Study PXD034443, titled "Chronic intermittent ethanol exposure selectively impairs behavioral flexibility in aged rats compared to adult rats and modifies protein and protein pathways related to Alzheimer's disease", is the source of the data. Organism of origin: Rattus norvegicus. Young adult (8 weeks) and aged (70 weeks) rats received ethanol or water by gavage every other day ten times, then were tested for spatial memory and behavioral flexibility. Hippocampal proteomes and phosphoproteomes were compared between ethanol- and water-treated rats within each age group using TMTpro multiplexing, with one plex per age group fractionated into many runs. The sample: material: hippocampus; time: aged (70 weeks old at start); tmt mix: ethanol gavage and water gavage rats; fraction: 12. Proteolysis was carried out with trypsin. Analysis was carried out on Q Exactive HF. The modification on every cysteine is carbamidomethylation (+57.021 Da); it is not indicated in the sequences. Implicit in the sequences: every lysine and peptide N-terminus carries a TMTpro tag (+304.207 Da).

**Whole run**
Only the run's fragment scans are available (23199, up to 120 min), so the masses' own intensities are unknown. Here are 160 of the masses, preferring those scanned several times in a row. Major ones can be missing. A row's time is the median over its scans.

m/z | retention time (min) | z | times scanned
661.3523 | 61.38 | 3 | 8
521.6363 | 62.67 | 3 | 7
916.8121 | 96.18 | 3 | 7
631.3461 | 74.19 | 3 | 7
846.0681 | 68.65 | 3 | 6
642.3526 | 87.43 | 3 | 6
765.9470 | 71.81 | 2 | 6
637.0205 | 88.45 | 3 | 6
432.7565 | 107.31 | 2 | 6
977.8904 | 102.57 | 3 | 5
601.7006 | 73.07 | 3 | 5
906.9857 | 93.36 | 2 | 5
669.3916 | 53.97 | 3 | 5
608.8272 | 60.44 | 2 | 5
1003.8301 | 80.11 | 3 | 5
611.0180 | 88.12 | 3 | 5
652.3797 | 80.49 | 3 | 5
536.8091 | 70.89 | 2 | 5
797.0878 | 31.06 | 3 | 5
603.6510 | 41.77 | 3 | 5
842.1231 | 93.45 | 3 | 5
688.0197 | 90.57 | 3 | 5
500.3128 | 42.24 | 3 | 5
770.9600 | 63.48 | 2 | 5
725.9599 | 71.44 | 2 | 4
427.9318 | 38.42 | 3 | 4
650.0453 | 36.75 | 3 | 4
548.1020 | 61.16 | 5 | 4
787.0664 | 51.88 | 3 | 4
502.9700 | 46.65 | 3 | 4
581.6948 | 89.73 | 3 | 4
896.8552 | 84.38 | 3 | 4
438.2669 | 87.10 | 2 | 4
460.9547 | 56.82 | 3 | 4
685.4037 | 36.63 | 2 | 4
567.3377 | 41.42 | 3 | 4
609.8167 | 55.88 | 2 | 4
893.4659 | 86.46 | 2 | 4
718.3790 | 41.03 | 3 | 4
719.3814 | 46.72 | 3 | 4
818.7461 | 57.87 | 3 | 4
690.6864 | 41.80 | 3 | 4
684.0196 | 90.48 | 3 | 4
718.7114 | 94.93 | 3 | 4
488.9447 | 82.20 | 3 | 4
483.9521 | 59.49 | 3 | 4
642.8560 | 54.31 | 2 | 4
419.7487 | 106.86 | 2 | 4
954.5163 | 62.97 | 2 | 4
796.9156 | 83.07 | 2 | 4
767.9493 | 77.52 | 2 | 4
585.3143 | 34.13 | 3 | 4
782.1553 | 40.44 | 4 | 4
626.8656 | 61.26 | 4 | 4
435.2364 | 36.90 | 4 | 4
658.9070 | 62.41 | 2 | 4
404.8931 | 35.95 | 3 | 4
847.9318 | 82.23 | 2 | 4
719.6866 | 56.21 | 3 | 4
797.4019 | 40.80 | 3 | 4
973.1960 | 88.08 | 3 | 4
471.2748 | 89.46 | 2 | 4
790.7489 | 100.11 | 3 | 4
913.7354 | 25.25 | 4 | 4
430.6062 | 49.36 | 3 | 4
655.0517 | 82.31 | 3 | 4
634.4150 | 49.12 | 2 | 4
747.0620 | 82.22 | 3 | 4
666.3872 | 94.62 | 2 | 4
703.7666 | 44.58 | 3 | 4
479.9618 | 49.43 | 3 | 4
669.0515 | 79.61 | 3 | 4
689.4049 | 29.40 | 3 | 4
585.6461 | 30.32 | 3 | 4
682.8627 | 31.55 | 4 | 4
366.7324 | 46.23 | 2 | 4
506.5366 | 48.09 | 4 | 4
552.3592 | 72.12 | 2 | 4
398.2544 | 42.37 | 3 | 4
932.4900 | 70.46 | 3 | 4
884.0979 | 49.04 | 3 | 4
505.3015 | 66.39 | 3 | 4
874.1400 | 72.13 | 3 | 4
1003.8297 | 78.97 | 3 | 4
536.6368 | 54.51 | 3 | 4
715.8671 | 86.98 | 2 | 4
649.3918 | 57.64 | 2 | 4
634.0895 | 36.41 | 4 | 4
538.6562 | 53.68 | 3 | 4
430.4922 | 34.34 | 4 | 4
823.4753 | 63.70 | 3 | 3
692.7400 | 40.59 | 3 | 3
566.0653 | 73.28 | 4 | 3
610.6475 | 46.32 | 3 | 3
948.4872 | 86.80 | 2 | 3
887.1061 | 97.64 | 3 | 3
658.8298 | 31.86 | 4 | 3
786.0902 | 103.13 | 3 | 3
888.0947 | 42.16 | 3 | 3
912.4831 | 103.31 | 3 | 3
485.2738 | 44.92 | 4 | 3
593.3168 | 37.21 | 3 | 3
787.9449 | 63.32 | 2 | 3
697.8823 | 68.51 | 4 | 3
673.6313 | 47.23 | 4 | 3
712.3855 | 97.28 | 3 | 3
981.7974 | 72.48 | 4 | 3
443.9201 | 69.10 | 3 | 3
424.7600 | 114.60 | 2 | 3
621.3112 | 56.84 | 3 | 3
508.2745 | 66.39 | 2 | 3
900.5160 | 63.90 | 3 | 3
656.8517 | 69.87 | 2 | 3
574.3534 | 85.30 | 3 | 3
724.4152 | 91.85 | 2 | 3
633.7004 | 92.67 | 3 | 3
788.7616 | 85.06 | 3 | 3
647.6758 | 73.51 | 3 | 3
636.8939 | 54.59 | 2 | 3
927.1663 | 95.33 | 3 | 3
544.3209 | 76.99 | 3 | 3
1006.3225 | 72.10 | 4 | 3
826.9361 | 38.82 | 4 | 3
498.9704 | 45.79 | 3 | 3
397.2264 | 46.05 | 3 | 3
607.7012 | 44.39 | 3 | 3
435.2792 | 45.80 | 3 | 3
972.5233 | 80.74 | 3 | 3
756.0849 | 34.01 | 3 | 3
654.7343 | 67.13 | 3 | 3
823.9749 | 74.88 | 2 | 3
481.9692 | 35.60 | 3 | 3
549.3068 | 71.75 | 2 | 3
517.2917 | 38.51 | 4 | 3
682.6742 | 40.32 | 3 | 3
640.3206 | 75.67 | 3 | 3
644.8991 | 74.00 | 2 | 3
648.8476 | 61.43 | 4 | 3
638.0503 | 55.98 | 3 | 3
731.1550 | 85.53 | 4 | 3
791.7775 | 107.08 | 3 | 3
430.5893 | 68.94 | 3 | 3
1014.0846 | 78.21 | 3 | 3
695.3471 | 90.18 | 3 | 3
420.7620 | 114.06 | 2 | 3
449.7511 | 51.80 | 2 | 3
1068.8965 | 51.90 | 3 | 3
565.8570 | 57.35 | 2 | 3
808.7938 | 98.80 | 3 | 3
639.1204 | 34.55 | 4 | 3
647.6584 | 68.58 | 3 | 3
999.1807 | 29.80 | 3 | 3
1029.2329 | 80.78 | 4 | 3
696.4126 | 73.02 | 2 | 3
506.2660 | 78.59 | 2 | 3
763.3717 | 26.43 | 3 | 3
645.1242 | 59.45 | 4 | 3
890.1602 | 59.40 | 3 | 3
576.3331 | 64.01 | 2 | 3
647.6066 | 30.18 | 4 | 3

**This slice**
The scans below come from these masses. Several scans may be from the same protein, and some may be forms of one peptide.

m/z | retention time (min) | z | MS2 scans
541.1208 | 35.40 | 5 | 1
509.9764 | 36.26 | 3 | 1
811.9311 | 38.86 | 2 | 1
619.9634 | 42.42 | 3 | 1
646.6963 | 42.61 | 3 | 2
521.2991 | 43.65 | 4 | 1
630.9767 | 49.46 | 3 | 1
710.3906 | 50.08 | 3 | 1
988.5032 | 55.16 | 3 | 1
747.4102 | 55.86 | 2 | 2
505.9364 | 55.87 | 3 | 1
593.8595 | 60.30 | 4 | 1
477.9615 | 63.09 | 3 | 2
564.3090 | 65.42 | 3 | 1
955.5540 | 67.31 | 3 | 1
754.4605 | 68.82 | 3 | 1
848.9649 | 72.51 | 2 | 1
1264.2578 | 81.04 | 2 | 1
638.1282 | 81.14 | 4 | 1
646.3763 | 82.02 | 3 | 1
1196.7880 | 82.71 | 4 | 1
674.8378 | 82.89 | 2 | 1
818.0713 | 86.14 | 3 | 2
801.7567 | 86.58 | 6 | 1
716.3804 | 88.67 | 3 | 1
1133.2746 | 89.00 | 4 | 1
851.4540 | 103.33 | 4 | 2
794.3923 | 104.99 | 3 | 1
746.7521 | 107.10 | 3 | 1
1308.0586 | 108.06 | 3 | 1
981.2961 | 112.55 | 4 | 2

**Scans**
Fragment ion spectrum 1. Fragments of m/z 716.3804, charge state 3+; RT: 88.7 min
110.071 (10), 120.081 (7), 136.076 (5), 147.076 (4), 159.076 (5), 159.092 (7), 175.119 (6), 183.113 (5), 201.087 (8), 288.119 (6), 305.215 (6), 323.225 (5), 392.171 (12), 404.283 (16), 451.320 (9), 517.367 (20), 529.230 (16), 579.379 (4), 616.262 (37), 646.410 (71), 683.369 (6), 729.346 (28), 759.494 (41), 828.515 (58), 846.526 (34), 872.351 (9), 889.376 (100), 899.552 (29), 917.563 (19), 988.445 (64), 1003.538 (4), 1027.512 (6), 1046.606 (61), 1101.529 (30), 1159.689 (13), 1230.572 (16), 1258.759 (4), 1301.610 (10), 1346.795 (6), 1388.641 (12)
Labelled peaks:
175.119 y1 +R
392.171 y3 +GC
529.230 y4 +H
616.262 y5 +S
729.346 y6 +L
889.376 y7 +C
988.445 y8 +V
1101.529 y9 +L
1230.572 y10 +E
1301.610 y11 +A
1388.641 y12 +S
404.283 b1 +V
517.367 b2 +L
646.410 b3 +E
759.494 b4 +L
846.526 b5 +S
917.563 b6 +A
1046.606 b7 +E
1159.689 b8 +L
1258.759 b9 +V
872.351 y7-NH3
828.515 b5-H2O
899.552 b6-H2O
159.076 internal SA
201.087 internal AE
288.119 internal SAE
110.071 imm(H)
305.215 tag ion
Peptide call: VLELSAELVCLSHGCR
ID confidence: 99%

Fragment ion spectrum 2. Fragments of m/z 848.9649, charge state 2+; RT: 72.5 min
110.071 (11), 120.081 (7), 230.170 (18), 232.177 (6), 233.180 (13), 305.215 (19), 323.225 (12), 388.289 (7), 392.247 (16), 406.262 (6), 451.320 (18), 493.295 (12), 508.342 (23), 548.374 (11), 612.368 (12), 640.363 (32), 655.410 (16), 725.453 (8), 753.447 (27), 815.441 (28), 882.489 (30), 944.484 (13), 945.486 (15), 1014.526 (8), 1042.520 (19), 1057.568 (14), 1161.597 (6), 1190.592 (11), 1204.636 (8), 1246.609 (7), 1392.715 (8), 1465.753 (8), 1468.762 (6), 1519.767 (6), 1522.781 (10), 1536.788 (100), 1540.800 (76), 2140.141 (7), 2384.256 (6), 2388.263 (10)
Labelled peaks:
451.320 y1 +K
508.342 y2 +G
655.410 y3 +F
815.441 y4 +C
944.484 y5 +E
1057.568 y6 +I
1204.636 y7 +F
392.247 b1 +S
493.295 b2 +T
640.363 b3 +F
753.447 b4 +I
882.489 b5 +E
1042.520 b6 +C
1246.609 b8 +FG
612.368 a3
725.453 a4
1014.526 a6
120.081 imm(F)
305.215 tag ion
945.486 y5 M+1
Peptide call: STFIECFGK
ID confidence: 99%

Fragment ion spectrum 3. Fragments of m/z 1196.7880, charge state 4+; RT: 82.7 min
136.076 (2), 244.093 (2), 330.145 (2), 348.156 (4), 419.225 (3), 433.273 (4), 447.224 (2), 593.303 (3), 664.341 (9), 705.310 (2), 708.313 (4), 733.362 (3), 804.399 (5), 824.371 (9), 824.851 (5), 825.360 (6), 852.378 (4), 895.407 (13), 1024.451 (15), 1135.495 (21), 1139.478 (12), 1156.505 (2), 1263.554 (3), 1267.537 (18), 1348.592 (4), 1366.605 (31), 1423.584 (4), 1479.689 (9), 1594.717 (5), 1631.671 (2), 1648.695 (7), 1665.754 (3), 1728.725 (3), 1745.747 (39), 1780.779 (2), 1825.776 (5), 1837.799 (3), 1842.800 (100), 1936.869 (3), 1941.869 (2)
Labelled peaks:
705.310 y6
852.378 y7 +F
1135.495 y10 +PGE
1263.554 y11 +Q
1423.584 y12 +C
1648.695 y14 +PQ
824.851 y14(2+)
1745.747 y15 +P
1842.800 y16 +P
1941.869 y17 +V
433.273 b1 +Q
593.303 b2 +C
664.341 b3 +A
824.371 b4 +C
895.407 b5 +A
1024.451 b6 +E
1139.478 b7 +D
1267.537 b8 +Q
1366.605 b9 +V
1479.689 b10 +L
1594.717 b11 +D
1665.754 b12 +A
1780.779 b13 +D
1837.799 b14 +G
1936.869 b15 +V
1631.671 y14-NH3
1728.725 y15-NH3
1825.776 y16-NH3
1348.592 b9-H2O
244.093 internal DQ
330.145 internal PSY-H2O
348.156 internal PSY
447.224 internal PSYV
708.313 internal PPPQCQ
136.076 imm(Y)
Peptide call: QCACAEDQVLDADGVTCLANPSYVPPPQCQPGEFACANNR
ID confidence: 99%

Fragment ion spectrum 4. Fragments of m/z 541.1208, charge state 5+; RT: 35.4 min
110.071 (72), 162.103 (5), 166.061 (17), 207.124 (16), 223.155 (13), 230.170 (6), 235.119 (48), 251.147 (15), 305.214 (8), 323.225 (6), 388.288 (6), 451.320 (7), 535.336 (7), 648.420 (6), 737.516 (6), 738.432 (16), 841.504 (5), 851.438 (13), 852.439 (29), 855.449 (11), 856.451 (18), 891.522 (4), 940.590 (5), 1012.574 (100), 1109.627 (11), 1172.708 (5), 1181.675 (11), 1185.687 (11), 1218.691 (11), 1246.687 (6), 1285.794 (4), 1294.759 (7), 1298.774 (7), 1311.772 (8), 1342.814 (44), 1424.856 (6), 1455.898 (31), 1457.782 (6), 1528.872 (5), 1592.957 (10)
Labelled peaks:
451.320 y1 +K
738.432 y4 +GTE
1172.708 y7 +LHR(me2)
1285.794 y8 +L
1342.814 y9 +G
1455.898 y10 +I
1592.957 y11 +H
737.516 b1 +K
1012.574 b3 +CD
1109.627 b4 +P
1246.687 b5 +H
1218.691 a5
207.124 internal PH-CO
235.119 internal PH
110.071 imm(H)
305.214 tag ion
Peptide call: KCDPHIGLLHR(me2)GTEK
ID confidence: 85%
Close rivals: other [15%]

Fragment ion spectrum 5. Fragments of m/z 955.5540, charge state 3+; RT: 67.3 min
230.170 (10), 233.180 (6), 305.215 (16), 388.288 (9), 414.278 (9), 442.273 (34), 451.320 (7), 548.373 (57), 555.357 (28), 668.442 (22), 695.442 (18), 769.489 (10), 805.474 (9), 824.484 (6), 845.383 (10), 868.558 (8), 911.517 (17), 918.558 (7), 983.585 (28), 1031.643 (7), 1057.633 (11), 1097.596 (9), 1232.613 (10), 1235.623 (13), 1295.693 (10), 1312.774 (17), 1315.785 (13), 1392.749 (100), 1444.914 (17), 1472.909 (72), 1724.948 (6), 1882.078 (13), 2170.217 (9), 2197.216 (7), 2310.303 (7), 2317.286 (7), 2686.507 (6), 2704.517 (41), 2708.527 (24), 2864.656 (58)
Labelled peaks:
451.320 y1 +K
548.373 y2 +P
695.442 y3 +F
824.484 y4 +E
911.517 y5 +S
1097.596 y6 +W
1295.693 y8 +PT
1392.749 y9 +P
1882.078 y11 +GK
2197.216 y14 +TVD
2310.303 y15 +I
442.273 b1 +H
555.357 b2 +I
668.442 b3 +I
769.489 b4 +T
868.558 b5 +V
983.585 b6 +D
1472.909 b8 +GK
2170.217 b14
2317.286 b15 +F
414.278 a1
1444.914 a8
2864.656 precursor
305.215 tag ion
Peptide call: HIITVDGKPPTWSEFPK
ID confidence: 99%

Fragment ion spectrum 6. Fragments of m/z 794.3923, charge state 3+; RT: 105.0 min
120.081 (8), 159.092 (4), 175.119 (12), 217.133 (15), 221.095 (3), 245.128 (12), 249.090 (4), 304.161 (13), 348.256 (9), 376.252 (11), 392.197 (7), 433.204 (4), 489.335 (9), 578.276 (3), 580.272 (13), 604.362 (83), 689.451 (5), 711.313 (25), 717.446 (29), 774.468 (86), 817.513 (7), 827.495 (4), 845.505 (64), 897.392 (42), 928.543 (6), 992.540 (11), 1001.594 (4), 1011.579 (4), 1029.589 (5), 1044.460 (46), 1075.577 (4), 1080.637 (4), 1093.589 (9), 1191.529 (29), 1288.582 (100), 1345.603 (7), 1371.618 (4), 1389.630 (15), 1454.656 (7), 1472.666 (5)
Labelled peaks:
175.119 y1 +R
304.161 y2 +E
433.204 y3 +E
580.272 y4 +F
711.313 y5 +M
897.392 y6 +W
1044.460 y7 +F
1191.529 y8 +F
1288.582 y9 +P
1389.630 y10 +T
376.252 b1 +A
489.335 b2 +L
604.362 b3 +D
717.446 b4 +I
774.468 b5 +G
845.505 b6 +A
992.540 b7 +M(ox)
1093.589 b8 +T
1371.618 y10-H2O
1472.666 y11-CH4SO
827.495 b6-H2O
928.543 b7-CH4SO
1029.589 b8-CH4SO
1075.577 b8-H2O
348.256 a1
689.451 a4
817.513 a6
217.133 internal PF-CO
221.095 internal M(ox)T-CO
245.128 internal PF
249.090 internal M(ox)T
392.197 internal PFF
578.276 internal PFFW
120.081 imm(F)
159.092 imm(W)
Peptide call: ALDIGAM(ox)TPFFWMFEER
ID confidence: 99%

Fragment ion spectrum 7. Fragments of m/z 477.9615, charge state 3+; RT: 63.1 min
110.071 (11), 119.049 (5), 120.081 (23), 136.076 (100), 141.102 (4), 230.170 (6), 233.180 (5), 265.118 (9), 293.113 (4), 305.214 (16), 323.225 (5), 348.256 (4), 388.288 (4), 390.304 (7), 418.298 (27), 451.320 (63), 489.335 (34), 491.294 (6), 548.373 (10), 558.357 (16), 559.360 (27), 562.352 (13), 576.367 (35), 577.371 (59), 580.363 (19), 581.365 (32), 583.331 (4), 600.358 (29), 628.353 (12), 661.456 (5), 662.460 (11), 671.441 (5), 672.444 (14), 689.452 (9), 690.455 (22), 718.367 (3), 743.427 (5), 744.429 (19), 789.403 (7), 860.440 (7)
Labelled peaks:
451.320 y1 +K
580.363 y2 +E
743.427 y3 +Y
418.298 b1 +L
489.335 b2 +A
576.367 b3 +S
689.452 b4 +I
562.352 y2-H2O
558.357 b3-H2O
671.441 b4-H2O
390.304 a1
548.373 a3
661.456 a4
265.118 internal YE-CO
293.113 internal YE
136.076 imm(Y)
305.214 tag ion
Peptide call: LASIYEK
ID confidence: 50%
Close rivals: LASLYEK [50%]
The I/L forms fit the peaks equally well.

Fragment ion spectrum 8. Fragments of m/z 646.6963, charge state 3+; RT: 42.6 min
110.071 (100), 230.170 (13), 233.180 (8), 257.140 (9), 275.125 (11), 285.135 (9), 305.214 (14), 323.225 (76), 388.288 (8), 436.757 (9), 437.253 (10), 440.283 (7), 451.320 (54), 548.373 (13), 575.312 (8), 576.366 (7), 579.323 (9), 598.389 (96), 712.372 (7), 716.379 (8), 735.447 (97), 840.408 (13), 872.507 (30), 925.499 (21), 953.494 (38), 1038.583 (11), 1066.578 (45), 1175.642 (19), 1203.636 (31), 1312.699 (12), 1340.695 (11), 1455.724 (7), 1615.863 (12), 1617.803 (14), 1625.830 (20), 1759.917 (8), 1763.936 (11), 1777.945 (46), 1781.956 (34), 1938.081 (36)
Labelled peaks:
451.320 y1 +K
598.389 y2 +F
735.447 y3 +H
872.507 y4 +H
436.757 y4(2+)
840.408 b5
953.494 b6 +L
1066.578 b7 +I
1203.636 b8 +H
1340.695 b9 +H
925.499 a6
1038.583 a7
1175.642 a8
1312.699 a9
1938.081 precursor
257.140 internal HF-CO
275.125 internal HH
285.135 internal HF
110.071 imm(H)
305.214 tag ion
Peptide call: TSMESLIHHFK
ID confidence: 99%

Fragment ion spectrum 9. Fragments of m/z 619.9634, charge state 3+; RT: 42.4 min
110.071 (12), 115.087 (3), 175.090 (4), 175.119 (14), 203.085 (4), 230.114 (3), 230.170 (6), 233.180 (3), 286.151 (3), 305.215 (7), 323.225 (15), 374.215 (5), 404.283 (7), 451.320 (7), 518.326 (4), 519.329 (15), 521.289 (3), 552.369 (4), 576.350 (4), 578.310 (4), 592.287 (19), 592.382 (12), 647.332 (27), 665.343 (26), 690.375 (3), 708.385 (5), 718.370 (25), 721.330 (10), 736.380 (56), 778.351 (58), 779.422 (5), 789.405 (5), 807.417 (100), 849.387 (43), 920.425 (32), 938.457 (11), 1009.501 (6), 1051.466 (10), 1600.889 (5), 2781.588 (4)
Labelled peaks:
175.119 y1 +R
374.215 y3 +AQ
592.287 y5 +SM
721.330 y6 +E
778.351 y7 +G
849.387 y8 +A
920.425 y9 +A
1051.466 y10 +M
521.289 b2 +SE
578.310 b3 +G
665.343 b4 +S
736.380 b5 +A
807.417 b6 +A
938.457 b7 +M
1009.501 b8 +A
286.151 y2-NH3
647.332 b4-H2O
718.370 b5-H2O
789.405 b6-H2O
708.385 a5
779.422 a6
175.090 internal AM-CO
203.085 internal AM
230.114 internal SAA
305.215 tag ion
Peptide call: SEGSAAMAAGESMAQR
ID confidence: 99%

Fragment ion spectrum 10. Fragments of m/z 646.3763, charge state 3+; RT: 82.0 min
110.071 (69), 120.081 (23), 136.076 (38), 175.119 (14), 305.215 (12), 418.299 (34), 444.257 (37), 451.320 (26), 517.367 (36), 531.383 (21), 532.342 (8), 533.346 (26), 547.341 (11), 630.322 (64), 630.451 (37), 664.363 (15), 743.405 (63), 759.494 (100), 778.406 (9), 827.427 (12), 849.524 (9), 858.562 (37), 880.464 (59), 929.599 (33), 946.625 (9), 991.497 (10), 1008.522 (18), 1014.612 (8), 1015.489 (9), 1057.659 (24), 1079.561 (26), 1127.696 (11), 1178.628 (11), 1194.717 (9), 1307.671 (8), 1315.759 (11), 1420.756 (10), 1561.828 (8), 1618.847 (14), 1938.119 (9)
Labelled peaks:
175.119 y1 +R
444.257 y4 +ST(-h2o)V
630.322 y6 +GE
743.405 y7 +L
880.464 y8 +H
1008.522 y9 +Q
1079.561 y10 +A
1178.628 y11 +V
1307.671 y12 +E
1420.756 y13 +L
418.299 b1 +L
517.367 b2 +V
630.451 b3 +L
759.494 b4 +E
858.562 b5 +V
929.599 b6 +A
1057.659 b7 +Q
1194.717 b8 +H
991.497 y9-NH3
110.071 imm(H)
305.215 tag ion
Peptide call: LVLEVAQHLGEST(-h2o)VR
ID confidence: 50%
Close rivals: LVLEVAQHLGES(-h2o)TVR [35%]
Too few site-determining ions to place the modification firmly.

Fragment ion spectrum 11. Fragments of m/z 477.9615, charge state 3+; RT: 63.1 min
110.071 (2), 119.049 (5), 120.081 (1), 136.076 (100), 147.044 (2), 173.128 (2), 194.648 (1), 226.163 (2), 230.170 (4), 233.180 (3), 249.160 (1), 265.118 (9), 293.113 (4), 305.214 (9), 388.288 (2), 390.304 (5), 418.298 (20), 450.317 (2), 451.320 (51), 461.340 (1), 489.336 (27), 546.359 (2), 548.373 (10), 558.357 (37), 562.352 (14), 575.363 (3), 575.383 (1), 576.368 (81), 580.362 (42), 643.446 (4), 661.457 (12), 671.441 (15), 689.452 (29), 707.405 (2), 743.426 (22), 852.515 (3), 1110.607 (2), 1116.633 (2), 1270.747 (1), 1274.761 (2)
Labelled peaks:
451.320 y1 +K
226.163 y1(2+)
580.362 y2 +E
743.426 y3 +Y
418.298 b1 +L
489.336 b2 +A
576.368 b3 +S
689.452 b4 +I
852.515 b5 +Y
562.352 y2-H2O
558.357 b3-H2O
671.441 b4-H2O
390.304 a1
461.340 a2
548.373 a3
661.457 a4
265.118 internal YE-CO
293.113 internal YE
136.076 imm(Y)
305.214 tag ion
Peptide call: LASIYEK
ID confidence: 50%
Close rivals: LASLYEK [50%]
The I/L forms fit the peaks equally well.

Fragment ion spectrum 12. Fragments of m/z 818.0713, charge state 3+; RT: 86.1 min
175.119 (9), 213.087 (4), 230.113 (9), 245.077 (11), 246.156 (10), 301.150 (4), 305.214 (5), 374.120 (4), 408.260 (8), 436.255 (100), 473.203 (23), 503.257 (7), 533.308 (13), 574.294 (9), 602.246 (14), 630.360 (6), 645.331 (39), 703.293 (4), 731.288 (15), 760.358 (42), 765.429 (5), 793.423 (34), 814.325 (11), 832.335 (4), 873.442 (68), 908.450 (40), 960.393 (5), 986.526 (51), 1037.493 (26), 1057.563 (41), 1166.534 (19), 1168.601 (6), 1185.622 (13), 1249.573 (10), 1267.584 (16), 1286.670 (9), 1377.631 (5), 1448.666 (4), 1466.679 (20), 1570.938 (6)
Labelled peaks:
175.119 y1 +R
246.156 y2 +A
503.257 y4 +QE
574.294 y5 +A
645.331 y6 +A
760.358 y7 +D
873.442 y8 +I
986.526 y9 +I
1057.563 y10 +A
1185.622 y11 +Q
1286.670 y12 +T
436.255 b1 +M
533.308 b2 +P
630.360 b3 +P
793.423 b4 +Y
908.450 b5 +D
1037.493 b6 +E
1166.534 b7 +E
1267.584 b8 +T
1466.679 b10 +QA
1168.601 y11-NH3
1249.573 b8-H2O
1377.631 b9-H2O
1448.666 b10-H2O
408.260 a1
765.429 a4
230.113 internal TQ
245.077 internal DE
301.150 internal TQA
374.120 internal DEE
473.203 internal PPYD
602.246 internal PPYDE
731.288 internal PPYDEE
305.214 tag ion
Peptide call: MPPYDEETQAIIDAAQEAR
ID confidence: 99%

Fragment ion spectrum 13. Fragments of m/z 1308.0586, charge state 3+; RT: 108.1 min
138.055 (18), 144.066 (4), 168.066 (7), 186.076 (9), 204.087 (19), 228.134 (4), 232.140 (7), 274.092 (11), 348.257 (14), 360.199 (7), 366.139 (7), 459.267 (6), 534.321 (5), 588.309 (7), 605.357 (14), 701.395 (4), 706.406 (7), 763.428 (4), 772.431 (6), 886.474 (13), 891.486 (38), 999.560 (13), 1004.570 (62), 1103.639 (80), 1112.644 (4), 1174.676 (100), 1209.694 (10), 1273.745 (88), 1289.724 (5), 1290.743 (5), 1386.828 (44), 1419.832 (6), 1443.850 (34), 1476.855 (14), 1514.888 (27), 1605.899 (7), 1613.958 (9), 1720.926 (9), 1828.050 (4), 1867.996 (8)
Labelled peaks:
232.140 y2 +GR
360.199 y3 +Q
459.267 y4 +V
588.309 y5 +E
701.395 y6 +L
772.431 y7 +A
886.474 y8 +N
999.560 y9 +L
1112.644 y10 +I
1209.694 y11 +P
1419.832 y13 +LP
1476.855 y14 +G
1605.899 y15 +E
1720.926 y16 +D
1867.996 y17 +F
534.321 b3 +AGT
605.357 b4 +A
706.406 b5 +T
763.428 b6 +G
891.486 b7 +Q
1004.570 b8 +I
1103.639 b9 +V
1174.676 b10 +A
1273.745 b11 +V
1386.828 b12 +I
1443.850 b13 +G
1514.888 b14 +A
1613.958 b15 +V
1828.050 b17 +VD
1289.724 y12-NH3
348.257 a1
228.134 internal VQ
Peptide call: AGTATGQIVAVIGAVVDVQFDEGLPPILNALEVQGR
ID confidence: 99%

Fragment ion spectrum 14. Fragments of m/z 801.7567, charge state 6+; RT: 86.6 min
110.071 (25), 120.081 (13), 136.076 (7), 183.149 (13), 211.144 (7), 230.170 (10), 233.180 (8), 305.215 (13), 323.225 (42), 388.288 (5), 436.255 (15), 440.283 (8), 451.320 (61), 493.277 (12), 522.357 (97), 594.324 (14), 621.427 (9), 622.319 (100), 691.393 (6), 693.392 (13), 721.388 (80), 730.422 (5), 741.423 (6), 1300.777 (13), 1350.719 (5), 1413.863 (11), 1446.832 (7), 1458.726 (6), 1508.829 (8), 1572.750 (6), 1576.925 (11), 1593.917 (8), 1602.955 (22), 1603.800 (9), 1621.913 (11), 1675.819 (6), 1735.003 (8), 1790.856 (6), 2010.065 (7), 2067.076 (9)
Labelled peaks: nothing assigned
Peptide call: unassigned

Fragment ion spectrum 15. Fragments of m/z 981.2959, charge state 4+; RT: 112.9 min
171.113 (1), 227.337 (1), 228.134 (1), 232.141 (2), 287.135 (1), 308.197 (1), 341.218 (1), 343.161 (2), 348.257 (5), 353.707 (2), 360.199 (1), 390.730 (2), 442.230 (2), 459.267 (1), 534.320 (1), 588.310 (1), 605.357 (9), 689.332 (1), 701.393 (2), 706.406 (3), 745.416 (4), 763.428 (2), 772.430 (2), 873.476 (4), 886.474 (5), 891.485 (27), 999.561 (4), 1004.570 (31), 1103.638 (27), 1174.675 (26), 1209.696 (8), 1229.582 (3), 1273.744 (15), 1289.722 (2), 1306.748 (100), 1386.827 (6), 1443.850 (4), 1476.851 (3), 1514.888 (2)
The same neutral mass as scan 13, at another charge, but 5 min later. The peaks in common include scan 13's y4, y5, y6, y7, y8, y9, y11 and y14.
Labelled peaks:
232.141 y2 +GR
360.199 y3 +Q
459.267 y4 +V
588.310 y5 +E
701.393 y6 +L
772.430 y7 +A
886.474 y8 +N
999.561 y9 +L
1209.696 y11 +PI
1306.748 y12 +P
1476.851 y14 +GL
534.320 b3 +AGT
605.357 b4 +A
706.406 b5 +T
763.428 b6 +G
891.485 b7 +Q
1004.570 b8 +I
1103.638 b9 +V
1174.675 b10 +A
1273.744 b11 +V
1386.827 b12 +I
1443.850 b13 +G
1514.888 b14 +A
1289.722 y12-NH3
745.416 b6-H2O
873.476 b7-H2O
348.257 a1
171.113 internal VA
228.134 internal VQ
287.135 internal TGQ
308.197 internal LPP
341.218 internal QIV
343.161 internal DVQ
442.230 internal VDVQ
Peptide call: AGTATGQIVAVIGAVVDVQFDEGLPPILNALEVQGR
ID confidence: 99%

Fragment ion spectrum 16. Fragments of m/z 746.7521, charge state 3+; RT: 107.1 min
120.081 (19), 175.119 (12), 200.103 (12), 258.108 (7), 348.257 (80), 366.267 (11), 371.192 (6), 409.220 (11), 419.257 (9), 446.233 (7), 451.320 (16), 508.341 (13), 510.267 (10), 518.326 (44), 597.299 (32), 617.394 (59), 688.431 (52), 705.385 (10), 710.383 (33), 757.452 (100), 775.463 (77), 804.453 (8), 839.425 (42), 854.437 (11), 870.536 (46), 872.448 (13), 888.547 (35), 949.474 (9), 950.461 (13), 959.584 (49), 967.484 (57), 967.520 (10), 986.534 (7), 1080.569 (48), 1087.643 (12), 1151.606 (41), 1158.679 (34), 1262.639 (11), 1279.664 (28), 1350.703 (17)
Labelled peaks:
175.119 y1 +R
409.220 y3 +SF
510.267 y4 +T
597.299 y5 +S
710.383 y6 +L
839.425 y7 +E
967.484 y8 +Q
1080.569 y9 +L
1151.606 y10 +A
1279.664 y11 +Q
1350.703 y12 +A
419.257 b1 +N
518.326 b2 +V
617.394 b3 +V
688.431 b4 +A
775.463 b5 +S
888.547 b6 +L
959.584 b7 +A
1087.643 b8 +Q
1158.679 b9 +A
949.474 y8-H2O
950.461 y8-NH3
1262.639 y11-NH3
757.452 b5-H2O
870.536 b6-H2O
200.103 internal AQ
258.108 internal QE
371.192 internal LQE
120.081 imm(F)
Peptide call: NVVASLAQALQELSTSFR
ID confidence: 99%

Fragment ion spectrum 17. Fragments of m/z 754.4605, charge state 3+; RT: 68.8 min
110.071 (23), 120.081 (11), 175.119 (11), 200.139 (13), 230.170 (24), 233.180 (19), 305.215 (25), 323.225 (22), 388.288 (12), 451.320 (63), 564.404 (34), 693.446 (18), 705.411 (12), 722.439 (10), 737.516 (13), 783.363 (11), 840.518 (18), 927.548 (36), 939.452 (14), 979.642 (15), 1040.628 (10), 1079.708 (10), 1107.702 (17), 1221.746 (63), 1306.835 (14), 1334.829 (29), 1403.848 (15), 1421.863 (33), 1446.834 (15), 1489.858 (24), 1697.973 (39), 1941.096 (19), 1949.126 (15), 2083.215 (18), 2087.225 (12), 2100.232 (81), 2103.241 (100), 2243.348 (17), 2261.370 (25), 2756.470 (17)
Labelled peaks:
451.320 y1 +K
564.404 y2 +I
693.446 y3 +E
840.518 y4 +F
927.548 y5 +S
1040.628 y6 +L
737.516 b1 +K
979.642 b3 +LE
1107.702 b4 +Q
1221.746 b5 +N
1334.829 b6 +L
1421.863 b7 +S
1697.973 b9 +FE
1403.848 b7-H2O
1079.708 a4
1306.835 a6
2261.370 precursor
120.081 imm(F)
305.215 tag ion
Peptide call: KLEQNLSFEIK
ID confidence: 99%

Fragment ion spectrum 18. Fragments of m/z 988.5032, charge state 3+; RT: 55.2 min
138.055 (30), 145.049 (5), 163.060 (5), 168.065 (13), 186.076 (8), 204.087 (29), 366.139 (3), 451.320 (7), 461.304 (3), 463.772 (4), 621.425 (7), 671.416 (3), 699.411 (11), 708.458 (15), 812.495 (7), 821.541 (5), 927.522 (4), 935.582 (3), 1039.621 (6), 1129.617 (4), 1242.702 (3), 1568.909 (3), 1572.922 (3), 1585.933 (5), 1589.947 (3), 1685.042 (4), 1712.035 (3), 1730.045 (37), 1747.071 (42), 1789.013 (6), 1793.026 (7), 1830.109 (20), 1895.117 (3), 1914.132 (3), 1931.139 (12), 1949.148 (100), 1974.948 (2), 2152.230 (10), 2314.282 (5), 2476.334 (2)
Labelled peaks: nothing assigned
Peptide call: unassigned

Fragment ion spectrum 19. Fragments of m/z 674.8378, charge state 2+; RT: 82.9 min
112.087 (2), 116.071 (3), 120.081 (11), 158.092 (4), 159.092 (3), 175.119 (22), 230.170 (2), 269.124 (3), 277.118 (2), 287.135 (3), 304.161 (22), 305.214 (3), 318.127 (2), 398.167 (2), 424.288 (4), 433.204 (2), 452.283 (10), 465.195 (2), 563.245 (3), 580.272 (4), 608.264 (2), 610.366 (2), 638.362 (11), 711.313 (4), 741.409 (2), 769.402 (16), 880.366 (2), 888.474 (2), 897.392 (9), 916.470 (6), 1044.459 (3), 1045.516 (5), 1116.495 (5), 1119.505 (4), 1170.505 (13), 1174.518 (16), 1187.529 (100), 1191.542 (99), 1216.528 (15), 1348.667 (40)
Compared with scan 6, the neutral mass is about 1032.49 Da lighter. Recurring here: that scan's y1, y2, y3, y4, y5 and y6.
Labelled peaks:
175.119 y1 +R
304.161 y2 +E
433.204 y3 +E
580.272 y4 +F
711.313 y5 +M
897.392 y6 +W
452.283 b1 +F
638.362 b2 +W
769.402 b3 +M
916.470 b4 +F
1045.516 b5 +E
158.092 y1-NH3
287.135 y2-NH3
563.245 y4-NH3
880.366 y6-NH3
424.288 a1
610.366 a2
741.409 a3
888.474 a4
1348.667 precursor
465.195 internal WMF
112.087 imm(R-NH3)
120.081 imm(F)
159.092 imm(W)
305.214 tag ion
Peptide call: FWMFEER
ID confidence: 99%

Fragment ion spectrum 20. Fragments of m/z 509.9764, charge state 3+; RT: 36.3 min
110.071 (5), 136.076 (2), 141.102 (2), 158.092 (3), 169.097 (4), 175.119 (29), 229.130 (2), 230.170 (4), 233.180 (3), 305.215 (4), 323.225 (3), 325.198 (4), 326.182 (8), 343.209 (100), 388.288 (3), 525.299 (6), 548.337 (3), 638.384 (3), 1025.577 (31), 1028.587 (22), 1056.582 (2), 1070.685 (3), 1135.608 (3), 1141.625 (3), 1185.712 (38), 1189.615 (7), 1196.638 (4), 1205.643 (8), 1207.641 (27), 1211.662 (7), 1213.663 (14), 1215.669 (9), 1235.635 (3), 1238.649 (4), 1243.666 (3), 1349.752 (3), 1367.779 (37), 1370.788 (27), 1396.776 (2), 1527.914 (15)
Labelled peaks:
175.119 y1 +R
343.209 y3 +PA
525.299 b2 +GY
638.384 b3 +L
1070.685 b4 +K
1185.712 b5 +D
158.092 y1-NH3
229.130 y2-NH3
325.198 y3-H2O
326.182 y3-NH3
1527.914 precursor
141.102 internal PA-CO
169.097 internal PA
548.337 internal KD
136.076 imm(Y)
305.215 tag ion
Peptide call: GYLKDPAR
ID confidence: 99%

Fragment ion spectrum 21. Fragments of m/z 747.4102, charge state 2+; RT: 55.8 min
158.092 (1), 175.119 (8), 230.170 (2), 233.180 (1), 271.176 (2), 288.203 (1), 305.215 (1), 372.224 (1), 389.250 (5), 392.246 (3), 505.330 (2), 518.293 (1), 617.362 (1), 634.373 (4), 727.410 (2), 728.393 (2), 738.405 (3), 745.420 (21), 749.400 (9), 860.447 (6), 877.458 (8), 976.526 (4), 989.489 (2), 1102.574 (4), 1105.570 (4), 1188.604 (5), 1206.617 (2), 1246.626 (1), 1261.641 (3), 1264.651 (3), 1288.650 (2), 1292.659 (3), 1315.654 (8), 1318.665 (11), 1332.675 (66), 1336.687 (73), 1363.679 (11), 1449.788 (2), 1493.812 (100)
Labelled peaks:
175.119 y1 +R
288.203 y2 +L
389.250 y3 +T
518.293 y4 +E
617.362 y5 +V
745.420 y6 +Q
860.447 y7 +D
989.489 y8 +E
1102.574 y9 +L
392.246 b1 +S
505.330 b2 +L
634.373 b3 +E
749.400 b4 +D
877.458 b5 +Q
976.526 b6 +V
1105.570 b7 +E
1206.617 b8 +T
158.092 y1-NH3
271.176 y2-NH3
372.224 y3-NH3
727.410 y6-H2O
728.393 y6-NH3
1188.604 b8-H2O
738.405 precursor-H2O(2+)
1493.812 precursor
305.215 tag ion
Peptide call: SLEDQVETLR
ID confidence: 99%

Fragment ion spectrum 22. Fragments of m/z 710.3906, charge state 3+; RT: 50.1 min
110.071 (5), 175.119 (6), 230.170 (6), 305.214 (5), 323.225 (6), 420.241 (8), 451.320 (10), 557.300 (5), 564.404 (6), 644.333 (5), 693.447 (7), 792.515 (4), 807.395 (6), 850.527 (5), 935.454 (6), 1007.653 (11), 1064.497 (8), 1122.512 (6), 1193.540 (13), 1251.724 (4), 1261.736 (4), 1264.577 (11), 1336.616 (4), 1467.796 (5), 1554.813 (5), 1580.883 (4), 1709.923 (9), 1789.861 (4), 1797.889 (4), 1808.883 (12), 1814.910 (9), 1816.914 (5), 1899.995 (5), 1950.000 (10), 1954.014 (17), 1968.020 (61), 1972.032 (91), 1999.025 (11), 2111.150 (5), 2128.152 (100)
Labelled peaks:
175.119 y1 +R
1007.653 y6
1251.724 y8 +ED
1467.796 y10 +SE
1580.883 y11 +L
1709.923 y12 +E
420.241 b1 +D
1122.512 b7
1554.813 b8 +K
305.214 tag ion
Peptide call: DELSEEDKLTVSR
ID confidence: 90%

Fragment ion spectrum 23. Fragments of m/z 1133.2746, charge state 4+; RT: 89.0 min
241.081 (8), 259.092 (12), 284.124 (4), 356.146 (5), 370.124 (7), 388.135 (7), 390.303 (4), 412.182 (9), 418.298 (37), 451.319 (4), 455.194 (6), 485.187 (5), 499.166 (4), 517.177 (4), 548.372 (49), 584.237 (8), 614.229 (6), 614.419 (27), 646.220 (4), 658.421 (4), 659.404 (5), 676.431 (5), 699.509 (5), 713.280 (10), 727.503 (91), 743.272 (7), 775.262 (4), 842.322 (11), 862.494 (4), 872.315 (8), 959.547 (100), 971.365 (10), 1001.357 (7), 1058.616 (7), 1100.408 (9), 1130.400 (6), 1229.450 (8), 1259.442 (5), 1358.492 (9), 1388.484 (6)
Labelled peaks:
451.319 y1 +K
548.372 y2 +P
676.431 y3 +Q
862.494 y5 +GE
959.547 y6 +P
1058.616 y7 +V
418.298 b1 +L
614.419 b3 +PV
727.503 b4 +L
658.421 y3-H2O
659.404 y3-NH3
390.303 a1
699.509 a4
241.081 internal EE-H2O
259.092 internal EE
284.124 internal PGE
356.146 internal EEP
370.124 internal EEE-H2O
388.135 internal EEE
412.182 internal PGEQ
455.194 internal PPME
485.187 internal EEEP
517.177 internal EEEE
584.237 internal PPMEE
614.229 internal PEEEE
713.280 internal PPMEEE
743.272 internal PEEEEE
Peptide call: LPVLPPMEEEEEEEEPEEEEEEEEEEVPGEQPK
ID confidence: 90%

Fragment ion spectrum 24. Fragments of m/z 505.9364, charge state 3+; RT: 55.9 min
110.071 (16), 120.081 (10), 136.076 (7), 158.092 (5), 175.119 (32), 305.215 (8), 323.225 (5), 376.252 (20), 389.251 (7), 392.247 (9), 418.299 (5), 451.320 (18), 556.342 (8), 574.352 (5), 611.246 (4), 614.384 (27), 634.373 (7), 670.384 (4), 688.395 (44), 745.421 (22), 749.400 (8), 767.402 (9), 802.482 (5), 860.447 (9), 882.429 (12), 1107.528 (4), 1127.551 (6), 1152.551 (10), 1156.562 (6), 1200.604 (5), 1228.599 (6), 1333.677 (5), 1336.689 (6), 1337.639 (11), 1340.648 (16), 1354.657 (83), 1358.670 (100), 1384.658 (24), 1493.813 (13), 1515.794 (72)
Compared with scan 21, this peptide measures about 21.98 Da heavier. Recurring here: scan 21's b1, b3, y1, y3 and y6. Shifted by that mass: that scan's b7 to 1127.551, b8 to 1228.599, y7 to 882.429.
Labelled peaks:
175.119 y1 +R
389.251 y3 +TL
745.421 y6 +QVE
882.429 y7 +D(na)
392.247 b1 +S
634.373 b3 +LE
1127.551 b7
1228.599 b8 +T
158.092 y1-NH3
1107.528 y9-NH3
1200.604 a8
1515.794 precursor
305.215 tag ion
Peptide call: SLEDQVETLR and a sodium ion in place of a proton (+21.982 Da), position not fixed by the fragments
ID confidence: 90%

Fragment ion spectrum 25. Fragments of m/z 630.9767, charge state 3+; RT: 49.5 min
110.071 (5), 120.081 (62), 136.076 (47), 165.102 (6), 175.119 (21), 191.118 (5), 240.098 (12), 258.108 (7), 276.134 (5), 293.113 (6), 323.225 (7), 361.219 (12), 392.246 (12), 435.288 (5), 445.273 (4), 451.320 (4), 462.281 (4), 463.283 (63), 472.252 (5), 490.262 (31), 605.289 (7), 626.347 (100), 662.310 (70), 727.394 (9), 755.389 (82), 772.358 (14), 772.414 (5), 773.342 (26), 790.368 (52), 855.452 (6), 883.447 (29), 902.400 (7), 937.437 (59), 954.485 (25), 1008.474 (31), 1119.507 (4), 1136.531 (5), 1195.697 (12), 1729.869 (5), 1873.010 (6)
Labelled peaks:
175.119 y1 +R
361.219 y3 +SV
490.262 y4 +E
605.289 y5 +D
662.310 y6 +G
790.368 y7 +Q
937.437 y8 +F
1008.474 y9 +A
1136.531 y10 +Q
392.246 b1 +S
463.283 b2 +A
626.347 b3 +Y
755.389 b4 +E
883.447 b5 +Q
954.485 b6 +A
472.252 y4-H2O
772.358 y7-H2O
773.342 y7-NH3
1119.507 y10-NH3
445.273 b2-H2O
435.288 a2
727.394 a4
855.452 a5
240.098 internal EQ-H2O
258.108 internal EQ
276.134 internal FQ
293.113 internal YE
120.081 imm(F)
136.076 imm(Y)
Peptide call: SAYEQAFQGDESVR
ID confidence: 99%

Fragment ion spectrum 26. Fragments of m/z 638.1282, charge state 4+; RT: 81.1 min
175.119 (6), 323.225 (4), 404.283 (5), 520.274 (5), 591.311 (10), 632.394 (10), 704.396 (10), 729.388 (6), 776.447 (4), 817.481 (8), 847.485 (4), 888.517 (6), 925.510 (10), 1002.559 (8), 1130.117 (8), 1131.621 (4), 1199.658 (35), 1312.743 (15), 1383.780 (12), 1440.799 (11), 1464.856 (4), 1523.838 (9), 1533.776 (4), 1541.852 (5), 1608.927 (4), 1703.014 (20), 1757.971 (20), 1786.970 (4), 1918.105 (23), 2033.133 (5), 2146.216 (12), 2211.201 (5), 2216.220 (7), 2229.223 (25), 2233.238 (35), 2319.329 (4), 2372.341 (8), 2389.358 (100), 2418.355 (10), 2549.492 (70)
Labelled peaks: nothing assigned
Peptide call: no peptide assigned

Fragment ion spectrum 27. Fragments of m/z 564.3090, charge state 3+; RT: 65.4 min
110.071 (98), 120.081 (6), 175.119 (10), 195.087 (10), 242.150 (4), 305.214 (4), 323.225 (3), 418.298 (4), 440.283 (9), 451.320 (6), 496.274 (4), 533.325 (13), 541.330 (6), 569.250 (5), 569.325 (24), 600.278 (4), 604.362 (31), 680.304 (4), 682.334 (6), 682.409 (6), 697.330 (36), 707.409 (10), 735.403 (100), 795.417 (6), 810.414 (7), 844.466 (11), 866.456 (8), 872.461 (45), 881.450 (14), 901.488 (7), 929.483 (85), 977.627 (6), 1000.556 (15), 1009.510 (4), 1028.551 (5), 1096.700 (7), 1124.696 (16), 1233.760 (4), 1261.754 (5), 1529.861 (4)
Labelled peaks:
175.119 y1 +R
600.278 y4 +YFD
697.330 y5 +P
810.414 y6 +L
881.450 y7 +A
1009.510 y8 +Q
569.325 b2 +TY
682.409 b3 +L
680.304 y5-NH3
541.330 a2
120.081 imm(F)
305.214 tag ion
Peptide call: TYLQALPYFDR
ID confidence: 99%

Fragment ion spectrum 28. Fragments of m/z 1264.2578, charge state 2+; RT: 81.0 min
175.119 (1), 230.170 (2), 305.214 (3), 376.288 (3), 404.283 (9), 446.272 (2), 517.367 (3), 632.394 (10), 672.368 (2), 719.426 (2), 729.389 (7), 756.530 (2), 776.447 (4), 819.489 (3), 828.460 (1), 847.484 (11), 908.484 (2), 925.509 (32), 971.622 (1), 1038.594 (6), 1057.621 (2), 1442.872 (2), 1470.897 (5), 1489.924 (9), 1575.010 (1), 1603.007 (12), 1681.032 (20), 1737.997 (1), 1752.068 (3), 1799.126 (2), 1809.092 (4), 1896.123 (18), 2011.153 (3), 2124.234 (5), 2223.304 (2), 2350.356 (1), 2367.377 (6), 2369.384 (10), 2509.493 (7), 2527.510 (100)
Labelled peaks:
175.119 y1 +R
446.272 y4 +TLG
672.368 y6 +PE
729.389 y7 +G
828.460 y8 +V
925.509 y9 +P
1038.594 y10 +I
1470.897 y11 +K
1681.032 y13 +PI
1752.068 y14 +A
1809.092 y15 +G
1896.123 y16 +S
2011.153 y17 +D
2124.234 y18 +L
404.283 b1 +V
517.367 b2 +L
632.394 b3 +D
719.426 b4 +S
776.447 b5 +G
847.484 b6 +A
1057.621 b8 +PI
1489.924 b9 +K
1603.007 b10 +I
1799.126 b12 +PV
908.484 y9-NH3
376.288 a1
819.489 a6
1575.010 a10
2527.510 precursor
756.530 internal PIKI
305.214 tag ion
Peptide call: VLDSGAPIKIPVGPETLGR
ID confidence: 99%

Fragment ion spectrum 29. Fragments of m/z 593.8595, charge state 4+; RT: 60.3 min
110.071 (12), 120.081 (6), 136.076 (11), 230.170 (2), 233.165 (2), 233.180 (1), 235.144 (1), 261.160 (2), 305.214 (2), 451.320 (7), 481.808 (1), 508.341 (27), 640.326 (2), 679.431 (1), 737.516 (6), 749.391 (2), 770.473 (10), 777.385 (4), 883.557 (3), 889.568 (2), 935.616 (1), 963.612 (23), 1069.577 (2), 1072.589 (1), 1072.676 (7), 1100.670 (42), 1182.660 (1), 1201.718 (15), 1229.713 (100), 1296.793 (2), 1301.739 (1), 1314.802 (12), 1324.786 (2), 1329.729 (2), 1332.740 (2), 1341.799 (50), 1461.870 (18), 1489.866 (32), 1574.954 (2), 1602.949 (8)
Labelled peaks:
451.320 y1 +K
508.341 y2 +G
770.473 y4 +VY
883.557 y5 +L
737.516 b1 +K
963.612 b3 +PE
1100.670 b4 +H
1229.713 b5 +E
1489.866 b7 +LF
1602.949 b8 +L
1324.786 b6-H2O
935.616 a3
1072.676 a4
1201.718 a5
1461.870 a7
1574.954 a8
233.165 internal LF-CO
261.160 internal LF
110.071 imm(H)
120.081 imm(F)
136.076 imm(Y)
305.214 tag ion
Peptide call: KPEHELFLVYGK
ID confidence: 99%

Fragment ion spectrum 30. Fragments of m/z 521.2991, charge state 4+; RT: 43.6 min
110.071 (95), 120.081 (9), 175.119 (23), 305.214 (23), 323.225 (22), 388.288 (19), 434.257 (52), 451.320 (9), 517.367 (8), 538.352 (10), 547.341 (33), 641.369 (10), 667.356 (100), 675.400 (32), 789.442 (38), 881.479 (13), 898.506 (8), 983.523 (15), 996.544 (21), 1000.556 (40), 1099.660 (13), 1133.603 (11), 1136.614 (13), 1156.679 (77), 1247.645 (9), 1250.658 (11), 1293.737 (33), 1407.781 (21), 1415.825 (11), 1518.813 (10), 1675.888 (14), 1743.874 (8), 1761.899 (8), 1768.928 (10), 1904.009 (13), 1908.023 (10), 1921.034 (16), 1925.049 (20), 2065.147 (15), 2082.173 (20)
Labelled peaks:
175.119 y1 +R
667.356 y5
1099.660 y6 +K
1156.679 y7 +G
1293.737 y8 +H
1407.781 y9 +N
434.257 b1 +E
547.341 b2 +L
675.400 b3 +Q
789.442 b4 +N
983.523 b6 +HG
1415.825 b7 +K
1518.813 y10-NH3
2082.173 precursor
110.071 imm(H)
120.081 imm(F)
305.214 tag ion
Peptide call: ELQNHGKPFTFR
ID confidence: 99%

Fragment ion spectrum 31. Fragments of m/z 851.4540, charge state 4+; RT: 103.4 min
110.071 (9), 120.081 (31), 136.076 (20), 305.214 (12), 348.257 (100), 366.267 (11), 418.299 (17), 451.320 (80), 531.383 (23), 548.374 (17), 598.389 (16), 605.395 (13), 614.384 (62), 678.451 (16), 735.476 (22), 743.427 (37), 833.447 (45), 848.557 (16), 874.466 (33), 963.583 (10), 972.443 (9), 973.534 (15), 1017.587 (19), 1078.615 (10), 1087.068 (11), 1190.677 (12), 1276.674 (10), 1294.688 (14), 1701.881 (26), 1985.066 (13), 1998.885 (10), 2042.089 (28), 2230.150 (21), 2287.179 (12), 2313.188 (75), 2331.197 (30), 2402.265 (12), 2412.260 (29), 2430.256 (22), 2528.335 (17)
Labelled peaks:
451.320 y1 +K
614.384 y2 +Y
743.427 y3 +E
874.466 y4 +M
973.534 y5 +V
418.299 b1 +L
531.383 b2 +I
678.451 b3 +F
735.476 b4 +G
848.557 b5 +I
963.583 b6 +D
1078.615 b7 +D
1294.688 b9 +ES
1985.066 b15
2042.089 b16 +G
1087.068 b17(2+) +M
2230.150 b18 +G
2331.197 b19 +T
2430.256 b20 +V
1276.674 b9-H2O
2313.188 b19-H2O
2412.260 b20-H2O
2402.265 a20
110.071 imm(H)
120.081 imm(F)
136.076 imm(Y)
305.214 tag ion
Peptide call: LIFGIDDESLQQIAHGMGTVVMEYK
ID confidence: 99%

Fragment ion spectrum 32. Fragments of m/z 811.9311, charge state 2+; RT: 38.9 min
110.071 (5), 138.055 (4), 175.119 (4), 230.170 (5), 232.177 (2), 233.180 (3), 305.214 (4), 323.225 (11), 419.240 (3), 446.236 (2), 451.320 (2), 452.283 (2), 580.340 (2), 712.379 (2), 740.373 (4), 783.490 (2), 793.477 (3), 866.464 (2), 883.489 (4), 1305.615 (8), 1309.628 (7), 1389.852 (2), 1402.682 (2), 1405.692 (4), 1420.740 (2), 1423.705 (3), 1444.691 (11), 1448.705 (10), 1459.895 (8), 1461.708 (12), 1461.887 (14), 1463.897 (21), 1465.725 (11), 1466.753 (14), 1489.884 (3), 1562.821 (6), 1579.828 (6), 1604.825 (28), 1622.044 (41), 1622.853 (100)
Labelled peaks:
175.119 y1 +R
419.240 y3 +PF
883.489 y7
452.283 b1 +F
580.340 b2 +Q
740.373 b3 +C
866.464 y7-NH3
712.379 a3
1622.853 precursor
305.214 tag ion
Peptide call: FQCPPNRPFR
ID confidence: 90%

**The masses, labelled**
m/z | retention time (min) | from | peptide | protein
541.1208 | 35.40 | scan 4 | KCDPHIGLLHR(me2)GTEK | Ndufs2
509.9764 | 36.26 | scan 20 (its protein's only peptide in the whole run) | GYLKDPAR | Acsl1 (rests on one peptide)
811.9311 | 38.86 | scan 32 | FQCPPNRPFR | Lrp1
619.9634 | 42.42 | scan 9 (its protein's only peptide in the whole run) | SEGSAAMAAGESMAQR | Rexo2 (rests on one peptide)
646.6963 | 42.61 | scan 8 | TSMESLIHHFK | Ndufs2
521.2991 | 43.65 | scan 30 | ELQNHGKPFTFR | Mmaa
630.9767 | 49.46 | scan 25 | SAYEQAFQGDESVR | Lrp1
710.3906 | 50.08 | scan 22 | DELSEEDKLTVSR | Atp5f1b
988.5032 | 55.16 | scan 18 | unassigned | -
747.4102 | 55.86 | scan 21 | SLEDQVETLR | Prkcsh
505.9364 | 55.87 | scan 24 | SLEDQVETLR with a sodium ion in place of a proton (+21.982 Da); the site is not settled | Prkcsh
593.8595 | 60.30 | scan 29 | KPEHELFLVYGK | Lrp1
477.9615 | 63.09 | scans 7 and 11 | LASIYEK (I or L uncertain) | Cops4
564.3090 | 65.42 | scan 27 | TYLQALPYFDR | Ndufs2
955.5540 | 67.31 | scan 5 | HIITVDGKPPTWSEFPK | Acsl3
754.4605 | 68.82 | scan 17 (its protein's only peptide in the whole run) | KLEQNLSFEIK | Ptpn12 (rests on one peptide)
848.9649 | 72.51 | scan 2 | STFIECFGK | Mmaa
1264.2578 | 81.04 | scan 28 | VLDSGAPIKIPVGPETLGR | Atp5f1b
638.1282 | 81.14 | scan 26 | unassigned | -
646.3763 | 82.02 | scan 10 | LVLEVAQHLGEST(-h2o)VR (site uncertain) | Atp5f1b
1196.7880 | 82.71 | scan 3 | QCACAEDQVLDADGVTCLANPSYVPPPQCQPGEFACANNR | Lrp1
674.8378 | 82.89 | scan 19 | FWMFEER | Ndufs2
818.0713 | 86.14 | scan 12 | MPPYDEETQAIIDAAQEAR | Prkcsh
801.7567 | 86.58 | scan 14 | unassigned | -
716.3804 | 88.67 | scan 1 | VLELSAELVCLSHGCR | Acsl3
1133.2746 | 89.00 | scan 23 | LPVLPPMEEEEEEEEPEEEEEEEEEEVPGEQPK | Prkcsh
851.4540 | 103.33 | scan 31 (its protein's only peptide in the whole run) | LIFGIDDESLQQIAHGMGTVVMEYK | Irgm (rests on one peptide)
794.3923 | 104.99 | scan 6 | ALDIGAM(ox)TPFFWMFEER | Ndufs2
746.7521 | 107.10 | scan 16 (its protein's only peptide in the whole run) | NVVASLAQALQELSTSFR | Stx16 (rests on one peptide)
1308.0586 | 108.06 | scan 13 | AGTATGQIVAVIGAVVDVQFDEGLPPILNALEVQGR | Atp5f1b
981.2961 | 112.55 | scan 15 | AGTATGQIVAVIGAVVDVQFDEGLPPILNALEVQGR | Atp5f1b

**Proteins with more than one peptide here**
- Scans 1 and 5: 2 peptides of Fatty acid CoA ligase Acsl3 (Acsl3, Q63151). These scans cover residues 233-249 and 333-348 of its 720 residues.
- Scans 2 and 30: 2 peptides of Metabolism of cobalamin associated A (Mmaa, A0ABK0LT57). These scans cover residues 131-142 and 154-162 of its 425 residues.
- Scans 3, 25, 29 and 32: 4 peptides of Prolow-density lipoprotein receptor-related protein 1 (Lrp1, G3V928). These scans cover residues 522-533, 827-866, 3694-3703 and 3889-3902 of its 4545 residues.
- Scans 4, 6, 8, 19 and 27: 5 peptides of NADH dehydrogenase [ubiquinone] iron-sulfur protein 2, mitochondrial (Ndufs2, Q641Y2). These scans cover residues 108-122, 128-138, 191-207 and 373-383 of its 463 residues.
- Scans 10, 13, 15, 22 and 28: 4 peptides of ATP synthase F(1) complex catalytic subunit beta, mitochondrial (Atp5f1b, P10719). These scans cover residues 56-91, 95-109, 125-143 and 444-456 of its 529 residues.
- Scans 12, 21, 23 and 24: 3 peptides of Glucosidase 2 subunit beta (Prkcsh, F7EM53). These scans cover residues 167-176, 301-333 and 353-371 of its 525 residues.